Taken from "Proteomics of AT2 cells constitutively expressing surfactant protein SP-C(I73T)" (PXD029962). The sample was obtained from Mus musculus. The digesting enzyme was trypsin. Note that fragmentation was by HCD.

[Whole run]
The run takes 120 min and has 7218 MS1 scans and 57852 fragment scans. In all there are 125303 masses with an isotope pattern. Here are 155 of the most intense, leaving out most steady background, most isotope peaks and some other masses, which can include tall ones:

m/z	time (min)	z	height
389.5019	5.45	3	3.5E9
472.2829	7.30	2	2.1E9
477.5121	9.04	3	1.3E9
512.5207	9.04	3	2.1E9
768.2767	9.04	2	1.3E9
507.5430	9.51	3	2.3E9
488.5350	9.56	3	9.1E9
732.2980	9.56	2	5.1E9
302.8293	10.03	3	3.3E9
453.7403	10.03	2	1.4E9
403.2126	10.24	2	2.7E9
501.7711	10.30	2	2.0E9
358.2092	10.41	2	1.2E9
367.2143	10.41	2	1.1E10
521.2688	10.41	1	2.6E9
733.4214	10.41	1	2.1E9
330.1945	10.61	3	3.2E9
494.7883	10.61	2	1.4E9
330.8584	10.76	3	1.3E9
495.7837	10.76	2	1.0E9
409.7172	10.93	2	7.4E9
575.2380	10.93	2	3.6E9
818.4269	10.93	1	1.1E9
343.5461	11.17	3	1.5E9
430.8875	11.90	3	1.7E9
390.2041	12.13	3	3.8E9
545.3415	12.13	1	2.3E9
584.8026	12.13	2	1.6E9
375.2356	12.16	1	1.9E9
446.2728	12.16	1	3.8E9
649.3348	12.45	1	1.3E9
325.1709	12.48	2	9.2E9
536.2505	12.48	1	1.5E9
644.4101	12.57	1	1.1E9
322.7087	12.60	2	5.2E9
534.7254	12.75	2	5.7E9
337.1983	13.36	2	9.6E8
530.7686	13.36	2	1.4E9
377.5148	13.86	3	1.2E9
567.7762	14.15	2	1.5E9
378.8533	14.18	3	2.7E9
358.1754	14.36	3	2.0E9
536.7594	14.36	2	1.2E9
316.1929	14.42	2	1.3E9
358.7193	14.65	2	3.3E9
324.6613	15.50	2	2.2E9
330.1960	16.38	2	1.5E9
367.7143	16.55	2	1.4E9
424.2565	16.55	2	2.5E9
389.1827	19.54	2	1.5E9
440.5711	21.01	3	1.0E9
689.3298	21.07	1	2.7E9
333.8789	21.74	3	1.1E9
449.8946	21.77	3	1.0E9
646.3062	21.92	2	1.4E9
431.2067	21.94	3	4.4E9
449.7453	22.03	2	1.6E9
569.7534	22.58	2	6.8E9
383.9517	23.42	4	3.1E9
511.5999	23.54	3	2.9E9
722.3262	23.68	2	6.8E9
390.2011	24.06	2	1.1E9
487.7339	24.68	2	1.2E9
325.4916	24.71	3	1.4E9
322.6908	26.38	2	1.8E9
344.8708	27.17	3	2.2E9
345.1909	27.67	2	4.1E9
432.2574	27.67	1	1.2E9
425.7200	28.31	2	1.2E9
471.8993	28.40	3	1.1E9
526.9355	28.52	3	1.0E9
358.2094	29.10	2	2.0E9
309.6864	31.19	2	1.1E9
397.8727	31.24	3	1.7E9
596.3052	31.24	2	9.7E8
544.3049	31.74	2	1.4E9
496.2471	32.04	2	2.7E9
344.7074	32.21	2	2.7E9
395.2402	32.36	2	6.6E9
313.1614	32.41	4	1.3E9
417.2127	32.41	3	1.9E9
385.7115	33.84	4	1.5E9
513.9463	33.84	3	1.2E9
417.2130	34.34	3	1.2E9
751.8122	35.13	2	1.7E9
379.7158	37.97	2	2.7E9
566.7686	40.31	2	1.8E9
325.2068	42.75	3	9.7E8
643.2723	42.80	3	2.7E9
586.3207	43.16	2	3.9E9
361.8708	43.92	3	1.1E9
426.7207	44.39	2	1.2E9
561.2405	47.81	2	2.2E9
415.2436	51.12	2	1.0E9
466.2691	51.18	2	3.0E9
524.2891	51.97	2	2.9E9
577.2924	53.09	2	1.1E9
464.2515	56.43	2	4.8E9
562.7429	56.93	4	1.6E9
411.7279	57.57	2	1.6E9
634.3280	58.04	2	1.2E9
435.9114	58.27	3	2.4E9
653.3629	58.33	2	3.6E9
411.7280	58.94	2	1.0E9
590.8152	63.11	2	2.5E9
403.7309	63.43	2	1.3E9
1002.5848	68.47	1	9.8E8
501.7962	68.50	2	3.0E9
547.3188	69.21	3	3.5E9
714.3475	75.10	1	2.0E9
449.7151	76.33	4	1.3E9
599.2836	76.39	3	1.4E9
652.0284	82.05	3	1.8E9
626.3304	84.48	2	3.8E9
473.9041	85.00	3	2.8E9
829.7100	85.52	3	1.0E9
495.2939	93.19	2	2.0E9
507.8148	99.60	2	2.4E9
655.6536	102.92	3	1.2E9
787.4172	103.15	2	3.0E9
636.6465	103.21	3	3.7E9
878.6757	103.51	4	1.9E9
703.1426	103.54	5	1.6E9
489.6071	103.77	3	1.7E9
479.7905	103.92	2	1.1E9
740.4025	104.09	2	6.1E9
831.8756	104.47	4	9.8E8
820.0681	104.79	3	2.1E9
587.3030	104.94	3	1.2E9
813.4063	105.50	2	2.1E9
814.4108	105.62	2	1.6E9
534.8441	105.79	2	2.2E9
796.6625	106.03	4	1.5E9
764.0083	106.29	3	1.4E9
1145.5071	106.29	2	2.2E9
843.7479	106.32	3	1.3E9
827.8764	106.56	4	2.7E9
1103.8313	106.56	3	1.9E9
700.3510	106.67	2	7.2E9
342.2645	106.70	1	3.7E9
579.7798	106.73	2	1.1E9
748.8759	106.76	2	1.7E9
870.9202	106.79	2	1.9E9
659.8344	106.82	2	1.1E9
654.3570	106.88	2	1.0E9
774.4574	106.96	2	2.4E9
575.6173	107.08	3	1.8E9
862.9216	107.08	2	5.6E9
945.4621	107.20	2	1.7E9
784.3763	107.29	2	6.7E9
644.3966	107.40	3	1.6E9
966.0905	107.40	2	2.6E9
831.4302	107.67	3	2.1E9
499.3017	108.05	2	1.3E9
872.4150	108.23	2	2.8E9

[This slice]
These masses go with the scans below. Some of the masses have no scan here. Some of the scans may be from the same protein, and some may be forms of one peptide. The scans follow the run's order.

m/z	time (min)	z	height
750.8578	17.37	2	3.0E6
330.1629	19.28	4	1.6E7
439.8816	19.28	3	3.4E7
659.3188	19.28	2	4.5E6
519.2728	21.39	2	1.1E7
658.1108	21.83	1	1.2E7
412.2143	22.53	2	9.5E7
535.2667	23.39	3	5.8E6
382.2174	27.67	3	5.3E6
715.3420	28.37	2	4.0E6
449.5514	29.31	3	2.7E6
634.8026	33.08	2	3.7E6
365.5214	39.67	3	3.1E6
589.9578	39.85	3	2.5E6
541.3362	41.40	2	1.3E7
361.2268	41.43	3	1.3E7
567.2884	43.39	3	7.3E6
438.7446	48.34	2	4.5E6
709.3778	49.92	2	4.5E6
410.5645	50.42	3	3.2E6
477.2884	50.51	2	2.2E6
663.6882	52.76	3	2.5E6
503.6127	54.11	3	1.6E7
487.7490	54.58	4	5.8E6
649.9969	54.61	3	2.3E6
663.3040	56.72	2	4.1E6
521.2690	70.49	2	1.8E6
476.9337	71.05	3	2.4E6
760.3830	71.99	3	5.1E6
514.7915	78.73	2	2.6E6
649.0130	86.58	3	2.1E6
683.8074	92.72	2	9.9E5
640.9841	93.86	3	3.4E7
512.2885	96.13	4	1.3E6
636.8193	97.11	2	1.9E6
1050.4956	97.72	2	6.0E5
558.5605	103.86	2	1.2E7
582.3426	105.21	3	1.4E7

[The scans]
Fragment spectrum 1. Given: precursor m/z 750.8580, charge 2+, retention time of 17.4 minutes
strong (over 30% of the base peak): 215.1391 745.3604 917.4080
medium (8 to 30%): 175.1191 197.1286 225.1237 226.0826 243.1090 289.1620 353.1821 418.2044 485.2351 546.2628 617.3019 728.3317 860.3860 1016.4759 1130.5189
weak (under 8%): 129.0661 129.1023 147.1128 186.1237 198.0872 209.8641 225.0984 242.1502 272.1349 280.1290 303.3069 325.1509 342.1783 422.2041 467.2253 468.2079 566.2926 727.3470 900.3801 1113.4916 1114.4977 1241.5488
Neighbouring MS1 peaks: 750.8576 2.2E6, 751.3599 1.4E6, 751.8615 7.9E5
Interpreted peaks: 175.1191 y1 +R | 289.1620 y2 +N | 418.2044 y3 +E | 546.2628 y4 +Q | 617.3019 y5 +A | 745.3604 y6 +Q | 860.3860 y7 +D | 917.4080 y8 +G | 1016.4759 y9 +V | 1130.5189 y10 +N | 485.2351 b4 | 272.1349 y2-NH3 | 727.3470 y6-H2O | 728.3317 y6-NH3 | 900.3801 y8-NH3 | 1113.4916 y10-NH3 | 1241.5488 y11-NH3 | 225.1237 b2-H2O | 353.1821 b3-H2O | 467.2253 b4-H2O | 468.2079 b4-NH3 | 566.2926 b5-H2O | 215.1391 a2 | 242.1502 internal IQ | 243.1090 internal QN | 342.1783 internal QNV | 1114.4977 y10-NH3 M+1
Top candidate: EIQNVGDQAQENR
Confidence: 99%

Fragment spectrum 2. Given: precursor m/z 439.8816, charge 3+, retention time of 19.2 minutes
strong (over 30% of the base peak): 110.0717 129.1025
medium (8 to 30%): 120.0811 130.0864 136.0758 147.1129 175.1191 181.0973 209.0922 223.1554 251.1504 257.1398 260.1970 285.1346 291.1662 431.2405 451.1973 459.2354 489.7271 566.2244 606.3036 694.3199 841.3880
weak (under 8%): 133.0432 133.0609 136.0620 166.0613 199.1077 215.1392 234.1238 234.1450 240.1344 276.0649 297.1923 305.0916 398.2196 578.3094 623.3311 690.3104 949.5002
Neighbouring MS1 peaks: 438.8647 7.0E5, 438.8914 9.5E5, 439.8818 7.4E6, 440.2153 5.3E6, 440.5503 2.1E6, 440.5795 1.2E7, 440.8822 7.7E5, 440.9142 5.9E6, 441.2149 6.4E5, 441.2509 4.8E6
Interpreted peaks: 147.1129 y1 +K | 234.1450 y2 +S | 291.1662 y3 +G | 451.1973 y4 +C[Carbamidomethyl] | 566.2244 y5 +D | 694.3199 y6 +K | 841.3880 y7 +F | 489.7271 y8^2 +H | 129.1025 y1-H2O | 130.0864 y1-NH3 | 209.0922 b2-H2O | 459.2354 b4-H2O | 606.3036 b5-H2O | 199.1077 a2 | 223.1554 internal LH-CO | 251.1504 internal LH | 257.1398 internal HF-CO | 276.0649 internal DC[Carbamidomethyl] | 285.1346 internal HF | 305.0916 internal C[Carbamidomethyl]GS | 398.2196 internal LHF | 110.0717 imm. H | 120.0811 imm. F | 133.0432 imm. C(cam)
Top candidate: EPLHFKDC[Carbamidomethyl]GSK
Confidence: 99%

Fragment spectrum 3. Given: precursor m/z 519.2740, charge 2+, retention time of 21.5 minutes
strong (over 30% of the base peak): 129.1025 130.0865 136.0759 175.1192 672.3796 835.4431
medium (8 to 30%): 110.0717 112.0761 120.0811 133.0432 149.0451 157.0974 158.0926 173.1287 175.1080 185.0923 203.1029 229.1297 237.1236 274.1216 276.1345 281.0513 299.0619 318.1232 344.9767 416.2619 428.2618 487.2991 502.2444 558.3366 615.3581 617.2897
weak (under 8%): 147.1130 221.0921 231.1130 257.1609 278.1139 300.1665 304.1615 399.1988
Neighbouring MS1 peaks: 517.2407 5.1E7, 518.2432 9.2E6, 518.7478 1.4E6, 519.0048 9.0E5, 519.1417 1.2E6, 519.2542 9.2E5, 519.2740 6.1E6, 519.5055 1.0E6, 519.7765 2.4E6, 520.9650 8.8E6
Interpreted peaks: 175.1192 y1 +R | 416.2619 y4 +AAV | 487.2991 y5 +A | 558.3366 y6 +A | 615.3581 y7 +G | 672.3796 y8 +G | 835.4431 y9 +Y | 203.1029 b2 +TT | 158.0926 y1-NH3 | 257.1609 y2-NH3 | 185.0923 b2-H2O | 175.1080 a2 | 221.0921 internal YG | 278.1139 internal YGG | 136.0759 imm. Y
Top candidate: TTYGGAAAAVR
Confidence: 99%

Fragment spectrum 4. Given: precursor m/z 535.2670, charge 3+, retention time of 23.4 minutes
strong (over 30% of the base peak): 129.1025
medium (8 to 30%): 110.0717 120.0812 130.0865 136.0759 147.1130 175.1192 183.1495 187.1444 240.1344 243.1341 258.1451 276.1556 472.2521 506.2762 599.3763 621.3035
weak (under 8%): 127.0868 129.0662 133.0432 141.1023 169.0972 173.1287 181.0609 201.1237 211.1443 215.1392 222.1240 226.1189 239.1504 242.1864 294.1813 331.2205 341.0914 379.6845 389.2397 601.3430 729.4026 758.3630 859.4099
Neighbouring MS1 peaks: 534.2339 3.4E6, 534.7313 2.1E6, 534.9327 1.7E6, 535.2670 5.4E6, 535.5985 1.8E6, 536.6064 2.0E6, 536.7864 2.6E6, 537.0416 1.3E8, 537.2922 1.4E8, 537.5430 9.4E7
Interpreted peaks: 175.1192 y1 +R | 506.2762 y4 +MVT | 621.3035 y5 +D | 758.3630 y6 +H | 379.6845 y6^2 | 859.4099 y7 +T | 239.1504 b2-H2O | 240.1344 b2-NH3 | 110.0717 imm. H
Top candidate: QKSSLEATHDMVTR at M+1
Confidence: 65%
Next best: Q[Deamidated]KSSLEATHDMVTR 20%

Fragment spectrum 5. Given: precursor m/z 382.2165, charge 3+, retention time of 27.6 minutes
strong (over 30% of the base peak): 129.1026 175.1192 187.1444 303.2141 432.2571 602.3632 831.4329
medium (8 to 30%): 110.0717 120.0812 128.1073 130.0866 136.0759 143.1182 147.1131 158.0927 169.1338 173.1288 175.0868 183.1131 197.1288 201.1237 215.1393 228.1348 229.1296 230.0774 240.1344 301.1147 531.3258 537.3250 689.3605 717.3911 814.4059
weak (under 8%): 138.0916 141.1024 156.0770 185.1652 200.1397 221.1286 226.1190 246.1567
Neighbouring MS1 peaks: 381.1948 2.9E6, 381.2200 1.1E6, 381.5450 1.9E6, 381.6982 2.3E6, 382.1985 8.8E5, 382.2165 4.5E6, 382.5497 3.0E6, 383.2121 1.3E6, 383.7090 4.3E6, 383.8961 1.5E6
Interpreted peaks: 175.1192 y1 +R | 303.2141 y2 +K | 432.2571 y3 +E | 531.3258 y4 +V | 602.3632 y5 +A | 717.3911 y6 +D | 831.4329 y7 +N | 201.1237 b2 +VT | 158.0927 y1-NH3 | 814.4059 y7-NH3 | 183.1131 b2-H2O | 173.1288 a2 | 187.1444 internal TL-CO | 197.1288 internal TL-H2O | 200.1397 internal LN-CO | 215.1393 internal TL | 228.1348 internal LN | 230.0774 internal ND | 301.1147 internal NDA
Top candidate: VTLNDAVEKR
Confidence: 99%

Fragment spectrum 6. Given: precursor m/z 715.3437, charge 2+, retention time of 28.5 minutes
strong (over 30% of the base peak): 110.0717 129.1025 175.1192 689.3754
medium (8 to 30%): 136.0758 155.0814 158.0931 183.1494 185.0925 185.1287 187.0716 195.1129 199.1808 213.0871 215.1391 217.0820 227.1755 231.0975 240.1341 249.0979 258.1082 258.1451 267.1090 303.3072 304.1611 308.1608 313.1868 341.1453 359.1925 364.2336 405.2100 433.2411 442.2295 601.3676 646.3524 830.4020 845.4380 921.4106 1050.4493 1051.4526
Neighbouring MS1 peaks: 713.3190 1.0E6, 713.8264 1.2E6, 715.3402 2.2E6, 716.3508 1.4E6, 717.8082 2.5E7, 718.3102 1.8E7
Interpreted peaks: none
Top candidate: no reliable match

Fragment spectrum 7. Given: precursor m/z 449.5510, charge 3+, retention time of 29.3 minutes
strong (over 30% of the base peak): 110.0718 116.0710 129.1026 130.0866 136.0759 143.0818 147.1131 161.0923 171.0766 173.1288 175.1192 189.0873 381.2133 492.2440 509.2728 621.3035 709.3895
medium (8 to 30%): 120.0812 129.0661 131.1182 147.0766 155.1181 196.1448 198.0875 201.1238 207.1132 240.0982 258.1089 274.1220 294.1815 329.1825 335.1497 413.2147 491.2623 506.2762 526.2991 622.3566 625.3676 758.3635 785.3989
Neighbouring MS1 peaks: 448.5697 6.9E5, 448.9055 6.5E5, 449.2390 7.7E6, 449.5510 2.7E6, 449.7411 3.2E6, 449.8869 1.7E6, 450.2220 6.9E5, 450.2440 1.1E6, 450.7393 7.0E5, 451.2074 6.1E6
Interpreted peaks: 175.1192 y1 +R | 506.2762 y4 +MVT | 621.3035 y5 +D | 758.3635 y6 +H | 147.0766 a2 | 110.0718 imm. H
Top candidate: SSLEATHDMVTR
Confidence: 90%
Apparently also in the isolation window: STSIQSFK, charge 2, m/z 449.24; its peaks: 147.1131 y1 | 189.0873 b2 | 294.1815 y2 | 381.2133 y3 | 509.2728 y4 | 622.3566 y5 | 709.3895 y6

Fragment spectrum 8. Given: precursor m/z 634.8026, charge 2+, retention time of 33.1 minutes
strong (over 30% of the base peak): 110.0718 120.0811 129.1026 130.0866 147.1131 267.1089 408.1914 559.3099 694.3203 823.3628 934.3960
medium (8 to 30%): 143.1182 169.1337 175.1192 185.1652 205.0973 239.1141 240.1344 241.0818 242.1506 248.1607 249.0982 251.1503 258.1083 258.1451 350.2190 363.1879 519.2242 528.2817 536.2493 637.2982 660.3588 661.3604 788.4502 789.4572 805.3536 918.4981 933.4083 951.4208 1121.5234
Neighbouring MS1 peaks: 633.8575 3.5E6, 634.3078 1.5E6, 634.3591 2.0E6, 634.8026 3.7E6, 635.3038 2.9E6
Interpreted peaks: 147.1131 y1 +K | 248.1607 y2 +T | 408.1914 y3 +C[Carbamidomethyl] | 536.2493 y4 +Q | 637.2982 y5 +T | 694.3203 y6 +G | 823.3628 y7 +E | 951.4208 y8 +Q | 1121.5234 y10 +GI | 205.0973 b2 +FG | 129.1026 y1-H2O | 130.0866 y1-NH3 | 519.2242 y4-NH3 | 805.3536 y7-H2O | 933.4083 y8-H2O | 934.3960 y8-NH3 | 242.1506 internal IQ | 258.1083 internal QE | 120.0811 imm. F
Top candidate: FGIQEGTQC[Carbamidomethyl]TK
Confidence: 99%

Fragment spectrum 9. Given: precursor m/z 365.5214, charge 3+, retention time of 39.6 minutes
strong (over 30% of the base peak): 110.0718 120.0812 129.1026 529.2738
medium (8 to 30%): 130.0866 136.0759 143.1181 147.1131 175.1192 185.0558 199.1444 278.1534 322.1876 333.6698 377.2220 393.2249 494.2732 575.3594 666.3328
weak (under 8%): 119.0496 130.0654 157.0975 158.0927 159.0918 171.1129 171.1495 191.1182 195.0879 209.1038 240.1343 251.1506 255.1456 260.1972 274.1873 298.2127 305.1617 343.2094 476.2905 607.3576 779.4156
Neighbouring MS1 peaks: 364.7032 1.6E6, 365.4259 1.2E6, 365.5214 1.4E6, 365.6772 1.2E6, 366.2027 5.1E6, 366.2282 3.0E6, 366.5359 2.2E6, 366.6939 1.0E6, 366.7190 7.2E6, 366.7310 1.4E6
Interpreted peaks: 175.1192 y1 +R | 322.1876 y2 +F | 393.2249 y3 +A | 494.2732 y4 +T | 607.3576 y5 +L | 158.0927 y1-NH3 | 305.1617 y2-NH3 | 120.0812 imm. F
Top candidate: DDEKLTAFR
Confidence: 99%
Apparently also in the isolation window: FAVLHGEAPR, charge 3, m/z 366.20; its peaks: 343.2094 y3 | 529.2738 y5 | 666.3328 y6 | 779.4156 y7

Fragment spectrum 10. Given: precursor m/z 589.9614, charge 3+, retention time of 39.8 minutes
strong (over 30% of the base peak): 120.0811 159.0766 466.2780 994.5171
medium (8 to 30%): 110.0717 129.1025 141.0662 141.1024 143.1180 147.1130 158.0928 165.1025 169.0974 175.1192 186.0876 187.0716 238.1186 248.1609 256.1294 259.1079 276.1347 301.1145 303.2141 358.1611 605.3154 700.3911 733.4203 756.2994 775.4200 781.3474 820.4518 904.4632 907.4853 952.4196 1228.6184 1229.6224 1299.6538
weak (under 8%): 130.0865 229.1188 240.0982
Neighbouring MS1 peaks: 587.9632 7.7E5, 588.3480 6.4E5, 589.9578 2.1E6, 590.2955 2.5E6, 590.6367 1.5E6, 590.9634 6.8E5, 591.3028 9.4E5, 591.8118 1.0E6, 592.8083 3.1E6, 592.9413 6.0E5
Interpreted peaks: 175.1192 y1 +R | 303.2141 y2 +K | 733.4203 y6 | 820.4518 y7 +S | 907.4853 y8 +S | 994.5171 y9 +S | 1228.6184 y11 +SF | 1299.6538 y12 +A | 187.0716 b2 +DA | 301.1145 b3 +N | 158.0928 y1-NH3 | 159.0766 a2 | 141.1024 internal AP-CO | 169.0974 internal AP | 186.0876 internal AN | 238.1186 internal PAS-H2O | 256.1294 internal PAS | 120.0811 imm. F | 1229.6224 y11 M+1
Top candidate: DANAPASFSSSSTLEKR
Confidence: 90%

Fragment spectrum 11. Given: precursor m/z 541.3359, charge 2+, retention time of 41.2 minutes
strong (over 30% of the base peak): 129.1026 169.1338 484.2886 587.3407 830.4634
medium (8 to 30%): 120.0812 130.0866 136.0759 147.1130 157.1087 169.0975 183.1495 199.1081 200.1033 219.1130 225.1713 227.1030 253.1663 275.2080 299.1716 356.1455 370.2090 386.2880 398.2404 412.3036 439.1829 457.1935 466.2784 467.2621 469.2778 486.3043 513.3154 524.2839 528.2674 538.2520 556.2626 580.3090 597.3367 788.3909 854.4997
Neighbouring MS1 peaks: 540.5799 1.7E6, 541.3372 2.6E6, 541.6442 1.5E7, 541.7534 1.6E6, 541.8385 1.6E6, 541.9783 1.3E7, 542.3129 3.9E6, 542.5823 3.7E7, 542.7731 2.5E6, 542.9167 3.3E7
Interpreted peaks: 147.1130 y1 +K | 587.3407 y5 | 854.4997 y8 +PAV | 129.1026 y1-H2O | 130.0866 y1-NH3
Top candidate: KVPAVPETLK
Confidence: 90%
Apparently also in the isolation window: VGLQAQPVPEETVKK, charge 3, m/z 541.65; its peaks: 275.2080 y2 | 398.2404 b4 | 469.2778 b5 | 597.3367 b6 | 830.4634 y7

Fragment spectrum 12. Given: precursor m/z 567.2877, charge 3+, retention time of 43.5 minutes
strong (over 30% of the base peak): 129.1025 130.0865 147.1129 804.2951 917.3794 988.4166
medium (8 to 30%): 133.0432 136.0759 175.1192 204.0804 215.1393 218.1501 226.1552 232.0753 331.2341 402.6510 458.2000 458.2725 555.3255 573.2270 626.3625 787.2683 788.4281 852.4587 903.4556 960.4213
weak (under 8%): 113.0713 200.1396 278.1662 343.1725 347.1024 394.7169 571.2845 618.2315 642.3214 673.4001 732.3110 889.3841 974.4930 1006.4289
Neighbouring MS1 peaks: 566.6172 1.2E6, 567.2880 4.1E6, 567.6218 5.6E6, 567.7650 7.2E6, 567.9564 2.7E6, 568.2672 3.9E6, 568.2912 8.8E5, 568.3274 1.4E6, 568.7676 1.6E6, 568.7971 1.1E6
Interpreted peaks: 175.1192 y1 +R | 458.2725 y4 +PSV | 555.3255 y5 +P | 278.1662 y5^2 | 626.3625 y6 +A | 852.4587 y8 +PE | 343.1725 b6^2 | 215.1393 a2 | 133.0432 imm. C(cam) | 136.0759 imm. Y
Top candidate: IEC[Carbamidomethyl]GPKYPEAPPSVR
Confidence: 90%

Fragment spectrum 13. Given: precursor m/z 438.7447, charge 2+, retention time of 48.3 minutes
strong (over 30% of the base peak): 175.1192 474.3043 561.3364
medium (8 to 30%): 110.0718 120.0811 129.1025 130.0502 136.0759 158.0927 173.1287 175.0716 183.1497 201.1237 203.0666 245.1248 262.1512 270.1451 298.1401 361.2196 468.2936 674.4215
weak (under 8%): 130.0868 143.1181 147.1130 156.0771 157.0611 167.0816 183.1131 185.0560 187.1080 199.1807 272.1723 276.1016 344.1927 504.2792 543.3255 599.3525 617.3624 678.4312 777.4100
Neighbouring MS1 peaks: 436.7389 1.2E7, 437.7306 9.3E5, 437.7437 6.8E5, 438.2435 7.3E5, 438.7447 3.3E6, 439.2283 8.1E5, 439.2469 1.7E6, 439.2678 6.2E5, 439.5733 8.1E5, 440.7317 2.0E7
Interpreted peaks: 175.1192 y1 +R | 262.1512 y2 +S | 361.2196 y3 +V | 474.3043 y4 +L | 561.3364 y5 +S | 674.4215 y6 +L | 203.0666 b2 +DS | 158.0927 y1-NH3 | 245.1248 y2-NH3 | 344.1927 y3-NH3 | 543.3255 y5-H2O | 185.0560 b2-H2O | 298.1401 b3-H2O | 175.0716 a2 | 173.1287 internal SL-CO | 183.1131 internal SL-H2O | 187.1080 internal VS | 201.1237 internal SL
Top candidate: DSLSLVSR
Confidence: 99%

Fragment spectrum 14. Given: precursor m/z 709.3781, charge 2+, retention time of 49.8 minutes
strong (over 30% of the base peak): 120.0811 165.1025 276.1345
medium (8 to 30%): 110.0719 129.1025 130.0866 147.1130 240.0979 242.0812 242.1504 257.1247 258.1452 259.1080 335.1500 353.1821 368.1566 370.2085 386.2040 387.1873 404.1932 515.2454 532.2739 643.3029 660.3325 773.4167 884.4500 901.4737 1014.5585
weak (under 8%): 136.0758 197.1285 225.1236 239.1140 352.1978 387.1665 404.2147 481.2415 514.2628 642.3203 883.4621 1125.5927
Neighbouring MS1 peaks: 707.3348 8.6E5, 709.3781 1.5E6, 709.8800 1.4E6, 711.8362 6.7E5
Interpreted peaks: 147.1130 y1 +K | 404.2147 y3 +QE | 532.2739 y4 +Q | 660.3325 y5 +Q | 773.4167 y6 +L | 901.4737 y7 +Q | 1014.5585 y8 +L | 276.1345 b2 +FQ | 404.1932 b3 +Q | 129.1025 y1-H2O | 130.0866 y1-NH3 | 258.1452 y2-H2O | 386.2040 y3-H2O | 387.1873 y3-NH3 | 514.2628 y4-H2O | 515.2454 y4-NH3 | 642.3203 y5-H2O | 643.3029 y5-NH3 | 883.4621 y7-H2O | 884.4500 y7-NH3 | 1125.5927 y9-NH3 | 259.1080 b2-NH3 | 387.1665 b3-NH3 | 242.1504 internal QL | 257.1247 internal QQ | 370.2085 internal QQL | 120.0811 imm. F
Top candidate: FQQLQLQQQEK
Confidence: 99%

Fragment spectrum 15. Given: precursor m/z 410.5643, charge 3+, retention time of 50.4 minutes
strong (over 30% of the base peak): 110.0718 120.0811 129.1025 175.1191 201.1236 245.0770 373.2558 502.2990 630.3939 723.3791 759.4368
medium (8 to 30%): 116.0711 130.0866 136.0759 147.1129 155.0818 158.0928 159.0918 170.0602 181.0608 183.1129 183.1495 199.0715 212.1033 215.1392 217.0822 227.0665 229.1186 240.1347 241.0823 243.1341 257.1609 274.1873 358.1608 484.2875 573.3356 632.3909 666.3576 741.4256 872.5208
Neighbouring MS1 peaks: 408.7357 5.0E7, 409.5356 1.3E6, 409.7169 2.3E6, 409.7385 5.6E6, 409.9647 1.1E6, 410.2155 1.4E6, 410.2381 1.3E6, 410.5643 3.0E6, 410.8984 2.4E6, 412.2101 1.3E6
Interpreted peaks: 175.1191 y1 +R | 274.1873 y2 +V | 373.2558 y3 +V | 502.2990 y4 +E | 630.3939 y5 +K | 759.4368 y6 +E | 872.5208 y7 +L | 243.1341 b2 +IE | 358.1608 b3 +D | 158.0928 y1-NH3 | 257.1609 y2-NH3 | 484.2875 y4-H2O | 741.4256 y6-H2O | 215.1392 a2 | 201.1236 internal DL-CO | 217.0822 internal ED-CO | 227.0665 internal ED-H2O | 229.1186 internal DL | 245.0770 internal ED
Top candidate: IEDLEKEVVR
Confidence: 99%

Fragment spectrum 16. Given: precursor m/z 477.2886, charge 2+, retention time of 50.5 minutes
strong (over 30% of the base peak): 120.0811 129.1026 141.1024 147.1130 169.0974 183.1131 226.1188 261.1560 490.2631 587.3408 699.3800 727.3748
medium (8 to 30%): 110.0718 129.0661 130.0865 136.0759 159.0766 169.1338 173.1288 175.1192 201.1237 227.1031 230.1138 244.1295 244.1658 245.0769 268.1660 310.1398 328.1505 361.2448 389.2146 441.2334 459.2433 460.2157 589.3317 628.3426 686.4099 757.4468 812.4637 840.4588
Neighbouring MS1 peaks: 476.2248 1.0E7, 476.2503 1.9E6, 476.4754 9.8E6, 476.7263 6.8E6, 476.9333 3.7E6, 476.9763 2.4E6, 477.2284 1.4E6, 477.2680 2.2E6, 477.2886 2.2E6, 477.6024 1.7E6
Interpreted peaks: 147.1130 y1 +K | 361.2448 y3 +TL | 587.3408 y5 +PE | 686.4099 y6 +V | 757.4468 y7 +A | 268.1660 b3 +VPA | 129.1026 y1-H2O | 130.0865 y1-NH3 | 169.1338 a2 | 310.1398 internal PET-H2O | 328.1505 internal PET | 441.2334 internal PETL
Top candidate: VPAVPETLK
Confidence: 99%

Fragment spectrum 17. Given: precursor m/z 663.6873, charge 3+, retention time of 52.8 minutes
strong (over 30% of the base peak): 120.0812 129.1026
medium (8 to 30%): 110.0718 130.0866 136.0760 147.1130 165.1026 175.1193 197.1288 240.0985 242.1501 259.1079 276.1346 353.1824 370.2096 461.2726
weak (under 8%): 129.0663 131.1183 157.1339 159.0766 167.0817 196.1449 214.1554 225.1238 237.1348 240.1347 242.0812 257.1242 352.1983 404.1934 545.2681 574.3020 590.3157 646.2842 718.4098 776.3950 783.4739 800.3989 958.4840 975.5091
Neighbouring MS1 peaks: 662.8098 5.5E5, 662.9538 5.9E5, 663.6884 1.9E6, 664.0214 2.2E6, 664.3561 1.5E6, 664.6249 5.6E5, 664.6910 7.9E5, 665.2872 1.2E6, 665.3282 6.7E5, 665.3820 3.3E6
Relative to scan 14, the neutral mass is about 571.30 Da heavier. Shared peaks include that scan's b2, b3 and y1. Moved by the same mass: scan 14's y3 to 975.5091 (y8 here).
Interpreted peaks: 147.1130 y1 +K | 461.2726 y4 +SNL | 590.3157 y5 +E | 718.4098 y6 +K | 975.5091 y8 +QE | 276.1346 b2 +FQ | 404.1934 b3 +Q | 129.1026 y1-H2O | 130.0866 y1-NH3 | 958.4840 y8-NH3 | 259.1079 b2-NH3 | 214.1554 internal QL-CO | 242.1501 internal QL | 257.1242 internal QQ | 370.2096 internal QQL | 120.0812 imm. F
Top candidate: FQQLQLQQQEKESNLK
Confidence: 90%

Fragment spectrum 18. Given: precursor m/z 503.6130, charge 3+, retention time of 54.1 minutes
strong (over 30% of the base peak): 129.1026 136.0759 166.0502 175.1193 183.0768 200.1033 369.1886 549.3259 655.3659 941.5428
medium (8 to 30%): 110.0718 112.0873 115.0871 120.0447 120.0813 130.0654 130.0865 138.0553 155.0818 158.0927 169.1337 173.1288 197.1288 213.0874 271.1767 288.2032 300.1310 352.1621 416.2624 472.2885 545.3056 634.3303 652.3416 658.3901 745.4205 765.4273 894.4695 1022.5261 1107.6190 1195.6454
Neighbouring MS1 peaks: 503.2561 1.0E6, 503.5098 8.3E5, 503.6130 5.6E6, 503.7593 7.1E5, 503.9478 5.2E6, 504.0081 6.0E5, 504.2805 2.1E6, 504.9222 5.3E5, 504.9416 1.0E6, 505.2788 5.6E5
Interpreted peaks: 175.1193 y1 +R | 288.2032 y2 +L | 416.2624 y3 +Q | 545.3056 y4 +E | 658.3901 y5 +L | 745.4205 y6 +S | 941.5428 y8 +PV | 549.3259 y9^2 +R | 655.3659 y11^2 +PD | 200.1033 b2 +AQ | 158.0927 y1-NH3 | 271.1767 y2-NH3 | 1195.6454 y10-NH3 | 183.0768 b2-NH3 | 169.1337 internal PV-CO | 197.1288 internal PV | 213.0874 internal PD | 369.1886 internal PDR | 652.3416 internal PDRPVS | 112.0873 imm. R-NH3
Top candidate: AQPDRPVSLEQLR
Confidence: 99%

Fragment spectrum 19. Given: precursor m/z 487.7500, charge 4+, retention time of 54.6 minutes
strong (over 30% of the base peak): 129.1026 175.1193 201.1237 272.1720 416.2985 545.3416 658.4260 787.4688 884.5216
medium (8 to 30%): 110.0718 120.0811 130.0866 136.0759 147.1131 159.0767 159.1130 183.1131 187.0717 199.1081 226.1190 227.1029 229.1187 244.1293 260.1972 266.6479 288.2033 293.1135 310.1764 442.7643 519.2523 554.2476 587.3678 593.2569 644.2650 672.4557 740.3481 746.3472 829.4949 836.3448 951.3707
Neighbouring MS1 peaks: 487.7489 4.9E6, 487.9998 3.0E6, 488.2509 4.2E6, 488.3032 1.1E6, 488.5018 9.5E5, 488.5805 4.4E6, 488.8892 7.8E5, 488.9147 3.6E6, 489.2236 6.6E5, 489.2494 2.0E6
Interpreted peaks: 175.1193 y1 +R | 288.2033 y2 +I | 416.2985 y3 +K | 545.3416 y4 +E | 658.4260 y5 +L | 787.4688 y6 +E | 884.5216 y7 +P | 442.7643 y7^2 | 229.1187 b2 +LD | 201.1237 a2 | 159.0767 internal DA-CO | 187.0717 internal DA | 199.1081 internal PE-CO | 227.1029 internal PE | 244.1293 internal DK | 293.1135 internal YE | 136.0759 imm. Y
Top candidate: LDADKYENDPELEKIR
Confidence: 99%

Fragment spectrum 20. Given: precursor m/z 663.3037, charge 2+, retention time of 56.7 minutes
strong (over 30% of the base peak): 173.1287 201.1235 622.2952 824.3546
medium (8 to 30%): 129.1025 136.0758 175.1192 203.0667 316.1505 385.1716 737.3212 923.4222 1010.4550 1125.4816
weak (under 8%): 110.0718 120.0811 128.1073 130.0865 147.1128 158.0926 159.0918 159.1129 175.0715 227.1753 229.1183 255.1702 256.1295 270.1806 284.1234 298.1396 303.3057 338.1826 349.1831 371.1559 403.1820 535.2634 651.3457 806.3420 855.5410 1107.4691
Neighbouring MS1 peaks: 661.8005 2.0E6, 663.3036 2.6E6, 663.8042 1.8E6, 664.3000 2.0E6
Interpreted peaks: 175.1192 y1 +R | 349.1831 y3 +SS | 535.2634 y4 +W | 622.2952 y5 +S | 737.3212 y6 +D | 824.3546 y7 +S | 923.4222 y8 +V | 1010.4550 y9 +S | 1125.4816 y10 +D | 201.1235 b2 +SL | 316.1505 b3 +D | 403.1820 b4 +S | 158.0926 y1-NH3 | 806.3420 y7-H2O | 1107.4691 y10-H2O | 298.1396 b3-H2O | 385.1716 b4-H2O | 173.1287 a2 | 175.0715 internal SS | 203.0667 internal DS | 229.1183 internal LD | 159.0918 imm. W
Top candidate: SLDSVSDSWSSR
Confidence: 99%

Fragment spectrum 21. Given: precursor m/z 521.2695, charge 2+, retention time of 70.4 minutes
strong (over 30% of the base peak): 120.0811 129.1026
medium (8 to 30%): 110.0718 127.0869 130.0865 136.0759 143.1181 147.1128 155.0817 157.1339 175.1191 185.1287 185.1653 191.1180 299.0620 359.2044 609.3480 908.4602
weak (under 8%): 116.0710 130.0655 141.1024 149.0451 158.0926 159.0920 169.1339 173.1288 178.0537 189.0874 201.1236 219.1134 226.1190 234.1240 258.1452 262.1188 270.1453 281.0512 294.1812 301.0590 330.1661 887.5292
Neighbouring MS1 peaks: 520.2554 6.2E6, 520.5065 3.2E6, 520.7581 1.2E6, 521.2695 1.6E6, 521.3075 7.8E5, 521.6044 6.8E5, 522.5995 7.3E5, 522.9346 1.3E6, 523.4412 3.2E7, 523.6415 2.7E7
Interpreted peaks: 147.1128 y1 +K | 294.1812 y2 +F | 185.1287 b2 +LA | 129.1026 y1-H2O | 130.0865 y1-NH3 | 157.1339 a2 | 120.0811 imm. F
Top candidate: LAEFGTEFK
Confidence: 90%

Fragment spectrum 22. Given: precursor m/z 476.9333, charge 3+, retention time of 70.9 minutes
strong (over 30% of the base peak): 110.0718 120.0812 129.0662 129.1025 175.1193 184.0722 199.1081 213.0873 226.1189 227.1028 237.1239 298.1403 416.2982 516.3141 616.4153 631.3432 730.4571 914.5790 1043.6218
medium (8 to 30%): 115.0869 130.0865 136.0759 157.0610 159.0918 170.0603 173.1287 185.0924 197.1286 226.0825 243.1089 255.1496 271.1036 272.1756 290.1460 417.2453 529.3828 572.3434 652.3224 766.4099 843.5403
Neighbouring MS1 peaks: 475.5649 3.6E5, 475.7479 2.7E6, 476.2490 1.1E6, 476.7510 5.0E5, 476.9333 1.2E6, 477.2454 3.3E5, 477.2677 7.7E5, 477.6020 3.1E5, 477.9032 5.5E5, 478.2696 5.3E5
Interpreted peaks: 175.1193 y1 +R | 416.2982 y3 +LK | 529.3828 y4 +L | 616.4153 y5 +S | 730.4571 y6 +N | 843.5403 y7 +L | 914.5790 y8 +A | 1043.6218 y9 +E | 184.0722 b3-H2O | 271.1036 b4-H2O | 298.1403 internal PEA
Top candidate: GGSSPEALNSLLKR
Confidence: 99%

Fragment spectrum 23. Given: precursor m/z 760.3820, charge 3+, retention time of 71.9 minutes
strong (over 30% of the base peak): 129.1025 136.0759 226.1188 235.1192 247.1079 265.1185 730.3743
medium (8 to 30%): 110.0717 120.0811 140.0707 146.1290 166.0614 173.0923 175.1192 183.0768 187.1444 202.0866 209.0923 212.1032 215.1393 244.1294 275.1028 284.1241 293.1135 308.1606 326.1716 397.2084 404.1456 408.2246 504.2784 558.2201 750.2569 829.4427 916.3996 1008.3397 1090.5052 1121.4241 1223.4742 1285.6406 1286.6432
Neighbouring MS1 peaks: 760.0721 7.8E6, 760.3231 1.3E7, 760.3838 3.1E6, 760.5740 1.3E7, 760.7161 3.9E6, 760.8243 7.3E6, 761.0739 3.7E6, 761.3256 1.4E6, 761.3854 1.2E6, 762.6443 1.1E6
Interpreted peaks: 175.1192 y1 +R | 504.2784 y4 +TLD | 730.3743 y6 +PE | 829.4427 y7 +V | 1285.6406 y11 | 244.1294 y4-NH3^2 | 308.1606 y5-H2O^2 | 212.1032 b2-H2O | 326.1716 b3-NH3 | 397.2084 b4-NH3 | 110.0717 imm. H | 1286.6432 y11 M+1
Top candidate: QTLAATDGHVDVNQVPETLDR
Confidence: 90%

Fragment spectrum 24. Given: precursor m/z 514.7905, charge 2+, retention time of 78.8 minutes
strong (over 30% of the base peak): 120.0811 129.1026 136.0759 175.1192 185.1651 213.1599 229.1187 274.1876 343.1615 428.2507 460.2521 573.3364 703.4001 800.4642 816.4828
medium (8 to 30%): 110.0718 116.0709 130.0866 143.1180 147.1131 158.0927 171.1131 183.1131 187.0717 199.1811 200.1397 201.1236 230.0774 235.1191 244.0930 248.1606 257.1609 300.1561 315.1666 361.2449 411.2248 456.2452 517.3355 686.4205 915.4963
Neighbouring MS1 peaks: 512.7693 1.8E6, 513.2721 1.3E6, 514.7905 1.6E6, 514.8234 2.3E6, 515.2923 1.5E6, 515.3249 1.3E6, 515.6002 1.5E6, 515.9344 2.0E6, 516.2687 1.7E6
Interpreted peaks: 175.1192 y1 +R | 274.1876 y2 +V | 460.2521 y4 +GE | 573.3364 y5 +L | 686.4205 y6 +L | 800.4642 y7 +N | 915.4963 y8 +D | 229.1187 b2 +LD | 343.1615 b3 +N | 456.2452 b4 +L | 158.0927 y1-NH3 | 257.1609 y2-NH3 | 201.1236 a2 | 315.1666 a3 | 428.2507 a4 | 143.1180 internal LG-CO | 171.1131 internal LG | 187.0717 internal GE | 230.0774 internal DN | 300.1561 internal LGE
Top candidate: LDNLLGEVR
Confidence: 99%

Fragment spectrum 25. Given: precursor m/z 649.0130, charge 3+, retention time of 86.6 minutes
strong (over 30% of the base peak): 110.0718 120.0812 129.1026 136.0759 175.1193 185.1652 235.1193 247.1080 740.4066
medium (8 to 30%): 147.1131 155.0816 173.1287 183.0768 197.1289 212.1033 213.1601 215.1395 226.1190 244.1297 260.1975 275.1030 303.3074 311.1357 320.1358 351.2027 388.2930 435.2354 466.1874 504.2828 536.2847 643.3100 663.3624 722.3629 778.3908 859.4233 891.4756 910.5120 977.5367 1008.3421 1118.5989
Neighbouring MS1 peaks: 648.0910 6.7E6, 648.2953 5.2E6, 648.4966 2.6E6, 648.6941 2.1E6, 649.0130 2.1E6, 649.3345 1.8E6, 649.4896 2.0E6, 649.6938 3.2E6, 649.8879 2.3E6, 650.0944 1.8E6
Interpreted peaks: 175.1193 y1 +R | 663.3624 y6 | 778.3908 y7 +D | 891.4756 y8 +I | 1118.5989 y11 +GGI | 213.1601 b2 +VL | 185.1652 a2
Top candidate: VLEAQANTGGIIDMATGKR
Confidence: 90%

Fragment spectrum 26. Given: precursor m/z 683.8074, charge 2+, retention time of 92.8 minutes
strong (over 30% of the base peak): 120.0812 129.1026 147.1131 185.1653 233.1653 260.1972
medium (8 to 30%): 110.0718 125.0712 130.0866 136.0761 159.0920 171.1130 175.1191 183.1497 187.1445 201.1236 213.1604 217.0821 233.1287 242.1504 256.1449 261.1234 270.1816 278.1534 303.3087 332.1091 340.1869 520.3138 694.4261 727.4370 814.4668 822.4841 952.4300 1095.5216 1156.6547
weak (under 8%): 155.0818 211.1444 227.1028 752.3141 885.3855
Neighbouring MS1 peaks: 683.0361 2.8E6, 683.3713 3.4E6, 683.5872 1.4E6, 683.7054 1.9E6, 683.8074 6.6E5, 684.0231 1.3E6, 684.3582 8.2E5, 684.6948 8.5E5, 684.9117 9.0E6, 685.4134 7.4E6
Interpreted peaks: 147.1131 y1 +K | 278.1534 y2 +M | 752.3141 y6 | 952.4300 y8 +SI | 129.1026 y1-H2O | 130.0866 y1-NH3 | 261.1234 y2-NH3 | 159.0920 imm. W
Top candidate: MPWSITEEDMK
Confidence: 90%

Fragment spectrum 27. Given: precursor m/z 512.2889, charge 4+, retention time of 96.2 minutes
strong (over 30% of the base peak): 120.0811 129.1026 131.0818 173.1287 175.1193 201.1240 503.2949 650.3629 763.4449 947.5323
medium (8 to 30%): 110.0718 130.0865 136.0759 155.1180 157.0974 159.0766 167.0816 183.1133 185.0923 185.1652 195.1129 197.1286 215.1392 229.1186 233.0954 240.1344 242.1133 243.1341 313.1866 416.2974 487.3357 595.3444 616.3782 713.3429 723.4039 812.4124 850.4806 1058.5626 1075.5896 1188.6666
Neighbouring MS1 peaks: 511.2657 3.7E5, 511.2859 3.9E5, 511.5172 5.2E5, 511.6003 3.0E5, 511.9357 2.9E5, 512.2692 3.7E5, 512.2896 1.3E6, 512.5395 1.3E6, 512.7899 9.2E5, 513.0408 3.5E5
Interpreted peaks: 175.1193 y1 +R | 416.2974 y3 +LK | 487.3357 y4 +A | 616.3782 y5 +E | 763.4449 y6 +F | 850.4806 y7 +S | 947.5323 y8 +P | 1075.5896 y9 +Q | 1188.6666 y10 +L | 723.4039 y12^2 +EK | 159.0766 b2 +SA | 1058.5626 y9-NH3 | 242.1133 b3-H2O | 131.0818 a2 | 157.0974 internal PS-CO | 167.0816 internal PS-H2O | 173.1287 internal TV-CO | 183.1133 internal TV-H2O | 185.0923 internal PS | 201.1240 internal TV | 215.1392 internal EL-CO | 229.1186 internal VE | 243.1341 internal EL | 120.0811 imm. F
Top candidate: SATVELEKLQPSFEALKR
Confidence: 99%

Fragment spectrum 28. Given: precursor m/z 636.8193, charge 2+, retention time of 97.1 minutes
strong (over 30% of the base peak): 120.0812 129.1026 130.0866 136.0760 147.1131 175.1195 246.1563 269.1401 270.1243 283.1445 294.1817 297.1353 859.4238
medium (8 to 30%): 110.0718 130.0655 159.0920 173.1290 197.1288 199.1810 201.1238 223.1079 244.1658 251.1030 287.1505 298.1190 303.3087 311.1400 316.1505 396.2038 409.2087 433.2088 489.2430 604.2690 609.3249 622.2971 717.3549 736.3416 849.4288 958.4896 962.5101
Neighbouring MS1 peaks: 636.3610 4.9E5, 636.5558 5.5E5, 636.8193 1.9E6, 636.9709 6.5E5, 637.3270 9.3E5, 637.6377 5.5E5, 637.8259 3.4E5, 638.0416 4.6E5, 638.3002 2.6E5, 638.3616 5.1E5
Interpreted peaks: 147.1131 y1 +K | 294.1817 y2 +F | 409.2087 y3 +D | 609.3249 y5 +TV | 859.4238 y7 +SY | 958.4896 y8 +V | 129.1026 y1-H2O | 130.0866 y1-NH3 | 297.1353 b2-H2O | 298.1190 b2-NH3 | 396.2038 b3-H2O | 287.1505 a2 | 173.1290 internal TV-CO | 201.1238 internal TV | 223.1079 internal SY-CO | 251.1030 internal SY | 316.1505 internal TVD | 120.0812 imm. F | 136.0760 imm. Y | 159.0920 imm. W
Top candidate: QWVSYTVDFK
Confidence: 99%

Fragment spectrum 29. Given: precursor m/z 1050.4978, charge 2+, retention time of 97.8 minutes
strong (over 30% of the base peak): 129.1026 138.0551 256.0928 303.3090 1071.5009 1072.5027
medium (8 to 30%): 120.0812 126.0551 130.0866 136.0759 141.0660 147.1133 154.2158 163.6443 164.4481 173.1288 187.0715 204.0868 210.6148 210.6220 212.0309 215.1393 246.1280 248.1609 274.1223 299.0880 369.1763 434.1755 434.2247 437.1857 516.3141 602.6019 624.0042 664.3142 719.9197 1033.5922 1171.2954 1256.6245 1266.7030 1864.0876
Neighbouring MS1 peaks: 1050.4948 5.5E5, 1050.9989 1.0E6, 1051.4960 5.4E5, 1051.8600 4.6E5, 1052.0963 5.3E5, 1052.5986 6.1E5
Interpreted peaks: 147.1133 y1 +K | 248.1609 y2 +T | 434.2247 y4 +GE | 664.3142 y6 +TE | 1071.5009 y9 +PFY | 187.0715 b2 +DA | 129.1026 y1-H2O | 130.0866 y1-NH3 | 256.0928 b3-H2O | 369.1763 b4-H2O | 120.0812 imm. F | 136.0759 imm. Y
Top candidate: DASLTNQDALPFYTEGETK
Confidence: 90%

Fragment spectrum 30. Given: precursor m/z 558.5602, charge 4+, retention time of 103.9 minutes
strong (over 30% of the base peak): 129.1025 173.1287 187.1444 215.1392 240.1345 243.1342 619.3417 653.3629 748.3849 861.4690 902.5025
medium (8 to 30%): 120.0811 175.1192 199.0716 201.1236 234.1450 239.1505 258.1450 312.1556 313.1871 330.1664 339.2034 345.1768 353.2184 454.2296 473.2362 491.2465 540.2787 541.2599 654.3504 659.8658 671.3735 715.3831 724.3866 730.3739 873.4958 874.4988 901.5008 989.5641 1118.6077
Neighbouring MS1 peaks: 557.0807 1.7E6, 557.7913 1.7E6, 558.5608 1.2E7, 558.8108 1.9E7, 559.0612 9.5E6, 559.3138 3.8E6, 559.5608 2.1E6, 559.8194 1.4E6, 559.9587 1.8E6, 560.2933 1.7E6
Interpreted peaks: none
Top candidate: no confident match

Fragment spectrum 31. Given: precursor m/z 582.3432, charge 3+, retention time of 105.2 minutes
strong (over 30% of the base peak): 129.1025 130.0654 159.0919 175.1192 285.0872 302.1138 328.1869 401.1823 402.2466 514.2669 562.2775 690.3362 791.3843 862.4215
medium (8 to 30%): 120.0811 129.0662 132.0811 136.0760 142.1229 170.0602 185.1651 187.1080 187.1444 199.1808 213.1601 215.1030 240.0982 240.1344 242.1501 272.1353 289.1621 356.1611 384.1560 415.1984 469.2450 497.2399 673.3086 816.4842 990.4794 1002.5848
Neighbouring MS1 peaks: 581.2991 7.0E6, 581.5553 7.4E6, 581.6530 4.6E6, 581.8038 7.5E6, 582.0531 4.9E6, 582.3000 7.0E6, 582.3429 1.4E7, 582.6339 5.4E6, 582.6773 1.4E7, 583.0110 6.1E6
Interpreted peaks: 816.4842 y7 | 1002.5848 y9 +SV | 129.1025 y1-H2O | 187.1444 a2
Top candidate: LTGTLGSLSVVEAIEKK
Confidence: 60%

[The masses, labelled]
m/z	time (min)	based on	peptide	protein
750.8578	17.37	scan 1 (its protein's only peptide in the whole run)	EIQNVGDQAQENR	Pigr (rests on one peptide)
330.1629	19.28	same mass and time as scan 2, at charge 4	EPLHFKDC[Carbamidomethyl]GSK	Npc2
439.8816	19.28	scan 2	EPLHFKDC[Carbamidomethyl]GSK	Npc2
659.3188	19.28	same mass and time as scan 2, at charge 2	EPLHFKDC[Carbamidomethyl]GSK	Npc2
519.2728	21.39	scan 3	TTYGGAAAAVR	Nup153
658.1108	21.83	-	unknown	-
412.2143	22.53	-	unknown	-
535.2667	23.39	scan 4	QKSSLEATHDMVTR at M+1 (uncertain)	Macf1
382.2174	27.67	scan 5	VTLNDAVEKR	Macf1
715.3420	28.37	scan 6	unknown	-
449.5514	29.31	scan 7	SSLEATHDMVTR	Macf1
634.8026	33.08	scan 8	FGIQEGTQC[Carbamidomethyl]TK	Colec12
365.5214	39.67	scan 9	DDEKLTAFR	Ndufb1
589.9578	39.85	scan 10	DANAPASFSSSSTLEKR	Pawr
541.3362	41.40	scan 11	KVPAVPETLK	Rpl7
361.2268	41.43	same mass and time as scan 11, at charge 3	KVPAVPETLK	Rpl7
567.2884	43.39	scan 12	IEC[Carbamidomethyl]GPKYPEAPPSVR	Ube2v1
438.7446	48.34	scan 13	DSLSLVSR	Macf1
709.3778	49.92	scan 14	FQQLQLQQQEK	Macf1
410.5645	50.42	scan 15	IEDLEKEVVR	Pawr
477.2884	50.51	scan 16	VPAVPETLK	Rpl7
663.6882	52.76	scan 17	FQQLQLQQQEKESNLK	Macf1
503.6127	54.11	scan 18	AQPDRPVSLEQLR	Adi1
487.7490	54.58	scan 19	LDADKYENDPELEKIR	Adi1
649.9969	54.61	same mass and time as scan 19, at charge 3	LDADKYENDPELEKIR	Adi1
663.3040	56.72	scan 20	SLDSVSDSWSSR	Macf1
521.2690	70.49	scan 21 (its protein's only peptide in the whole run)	LAEFGTEFK	Cln5 (rests on one peptide)
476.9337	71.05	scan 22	GGSSPEALNSLLKR	Macf1
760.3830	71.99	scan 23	QTLAATDGHVDVNQVPETLDR	Macf1
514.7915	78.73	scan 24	LDNLLGEVR	Macf1
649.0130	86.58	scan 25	VLEAQANTGGIIDMATGKR	Macf1
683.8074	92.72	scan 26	MPWSITEEDMK	Dis3
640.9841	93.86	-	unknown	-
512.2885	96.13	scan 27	SATVELEKLQPSFEALKR	Macf1
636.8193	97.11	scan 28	QWVSYTVDFK	Sort1
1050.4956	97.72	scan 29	DASLTNQDALPFYTEGETK	Macf1
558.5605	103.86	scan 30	unknown	-
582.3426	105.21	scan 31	LTGTLGSLSVVEAIEKK (uncertain)	Macf1, if the peptide is right

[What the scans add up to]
- Scans 4, 5, 7, 13, 14, 17, 20, 22, 23, 24, 25, 27 and 29: 13 peptides of Microtubule-actin cross-linking factor 1, isoforms 1/2/3/4 (Macf1, Q9QXZ0). These scans cover residues 1622-1629, 2673-2691, 2730-2739, 3025-3043, 3419-3430, 3749-3769, 3873-3886, 4127-4140, 4164-4179, 5892-5909 and 6587-6595 of its 7354 residues. Scan 31 may belong here too.
- Scans 10 and 15: 2 peptides of PRKC apoptosis WT1 regulator protein (Pawr, Q925B0). These scans cover residues 248-274 of its 333 residues.
- Scans 11 and 16: 2 peptides of Large ribosomal subunit protein uL30 (Rpl7, P14148). These scans cover residues 32-41 of its 270 residues.
- Scans 18 and 19: 2 peptides of Acireductone dioxygenase (Adi1, Q99JT9). These scans cover residues 20-32 and 41-56 of its 179 residues.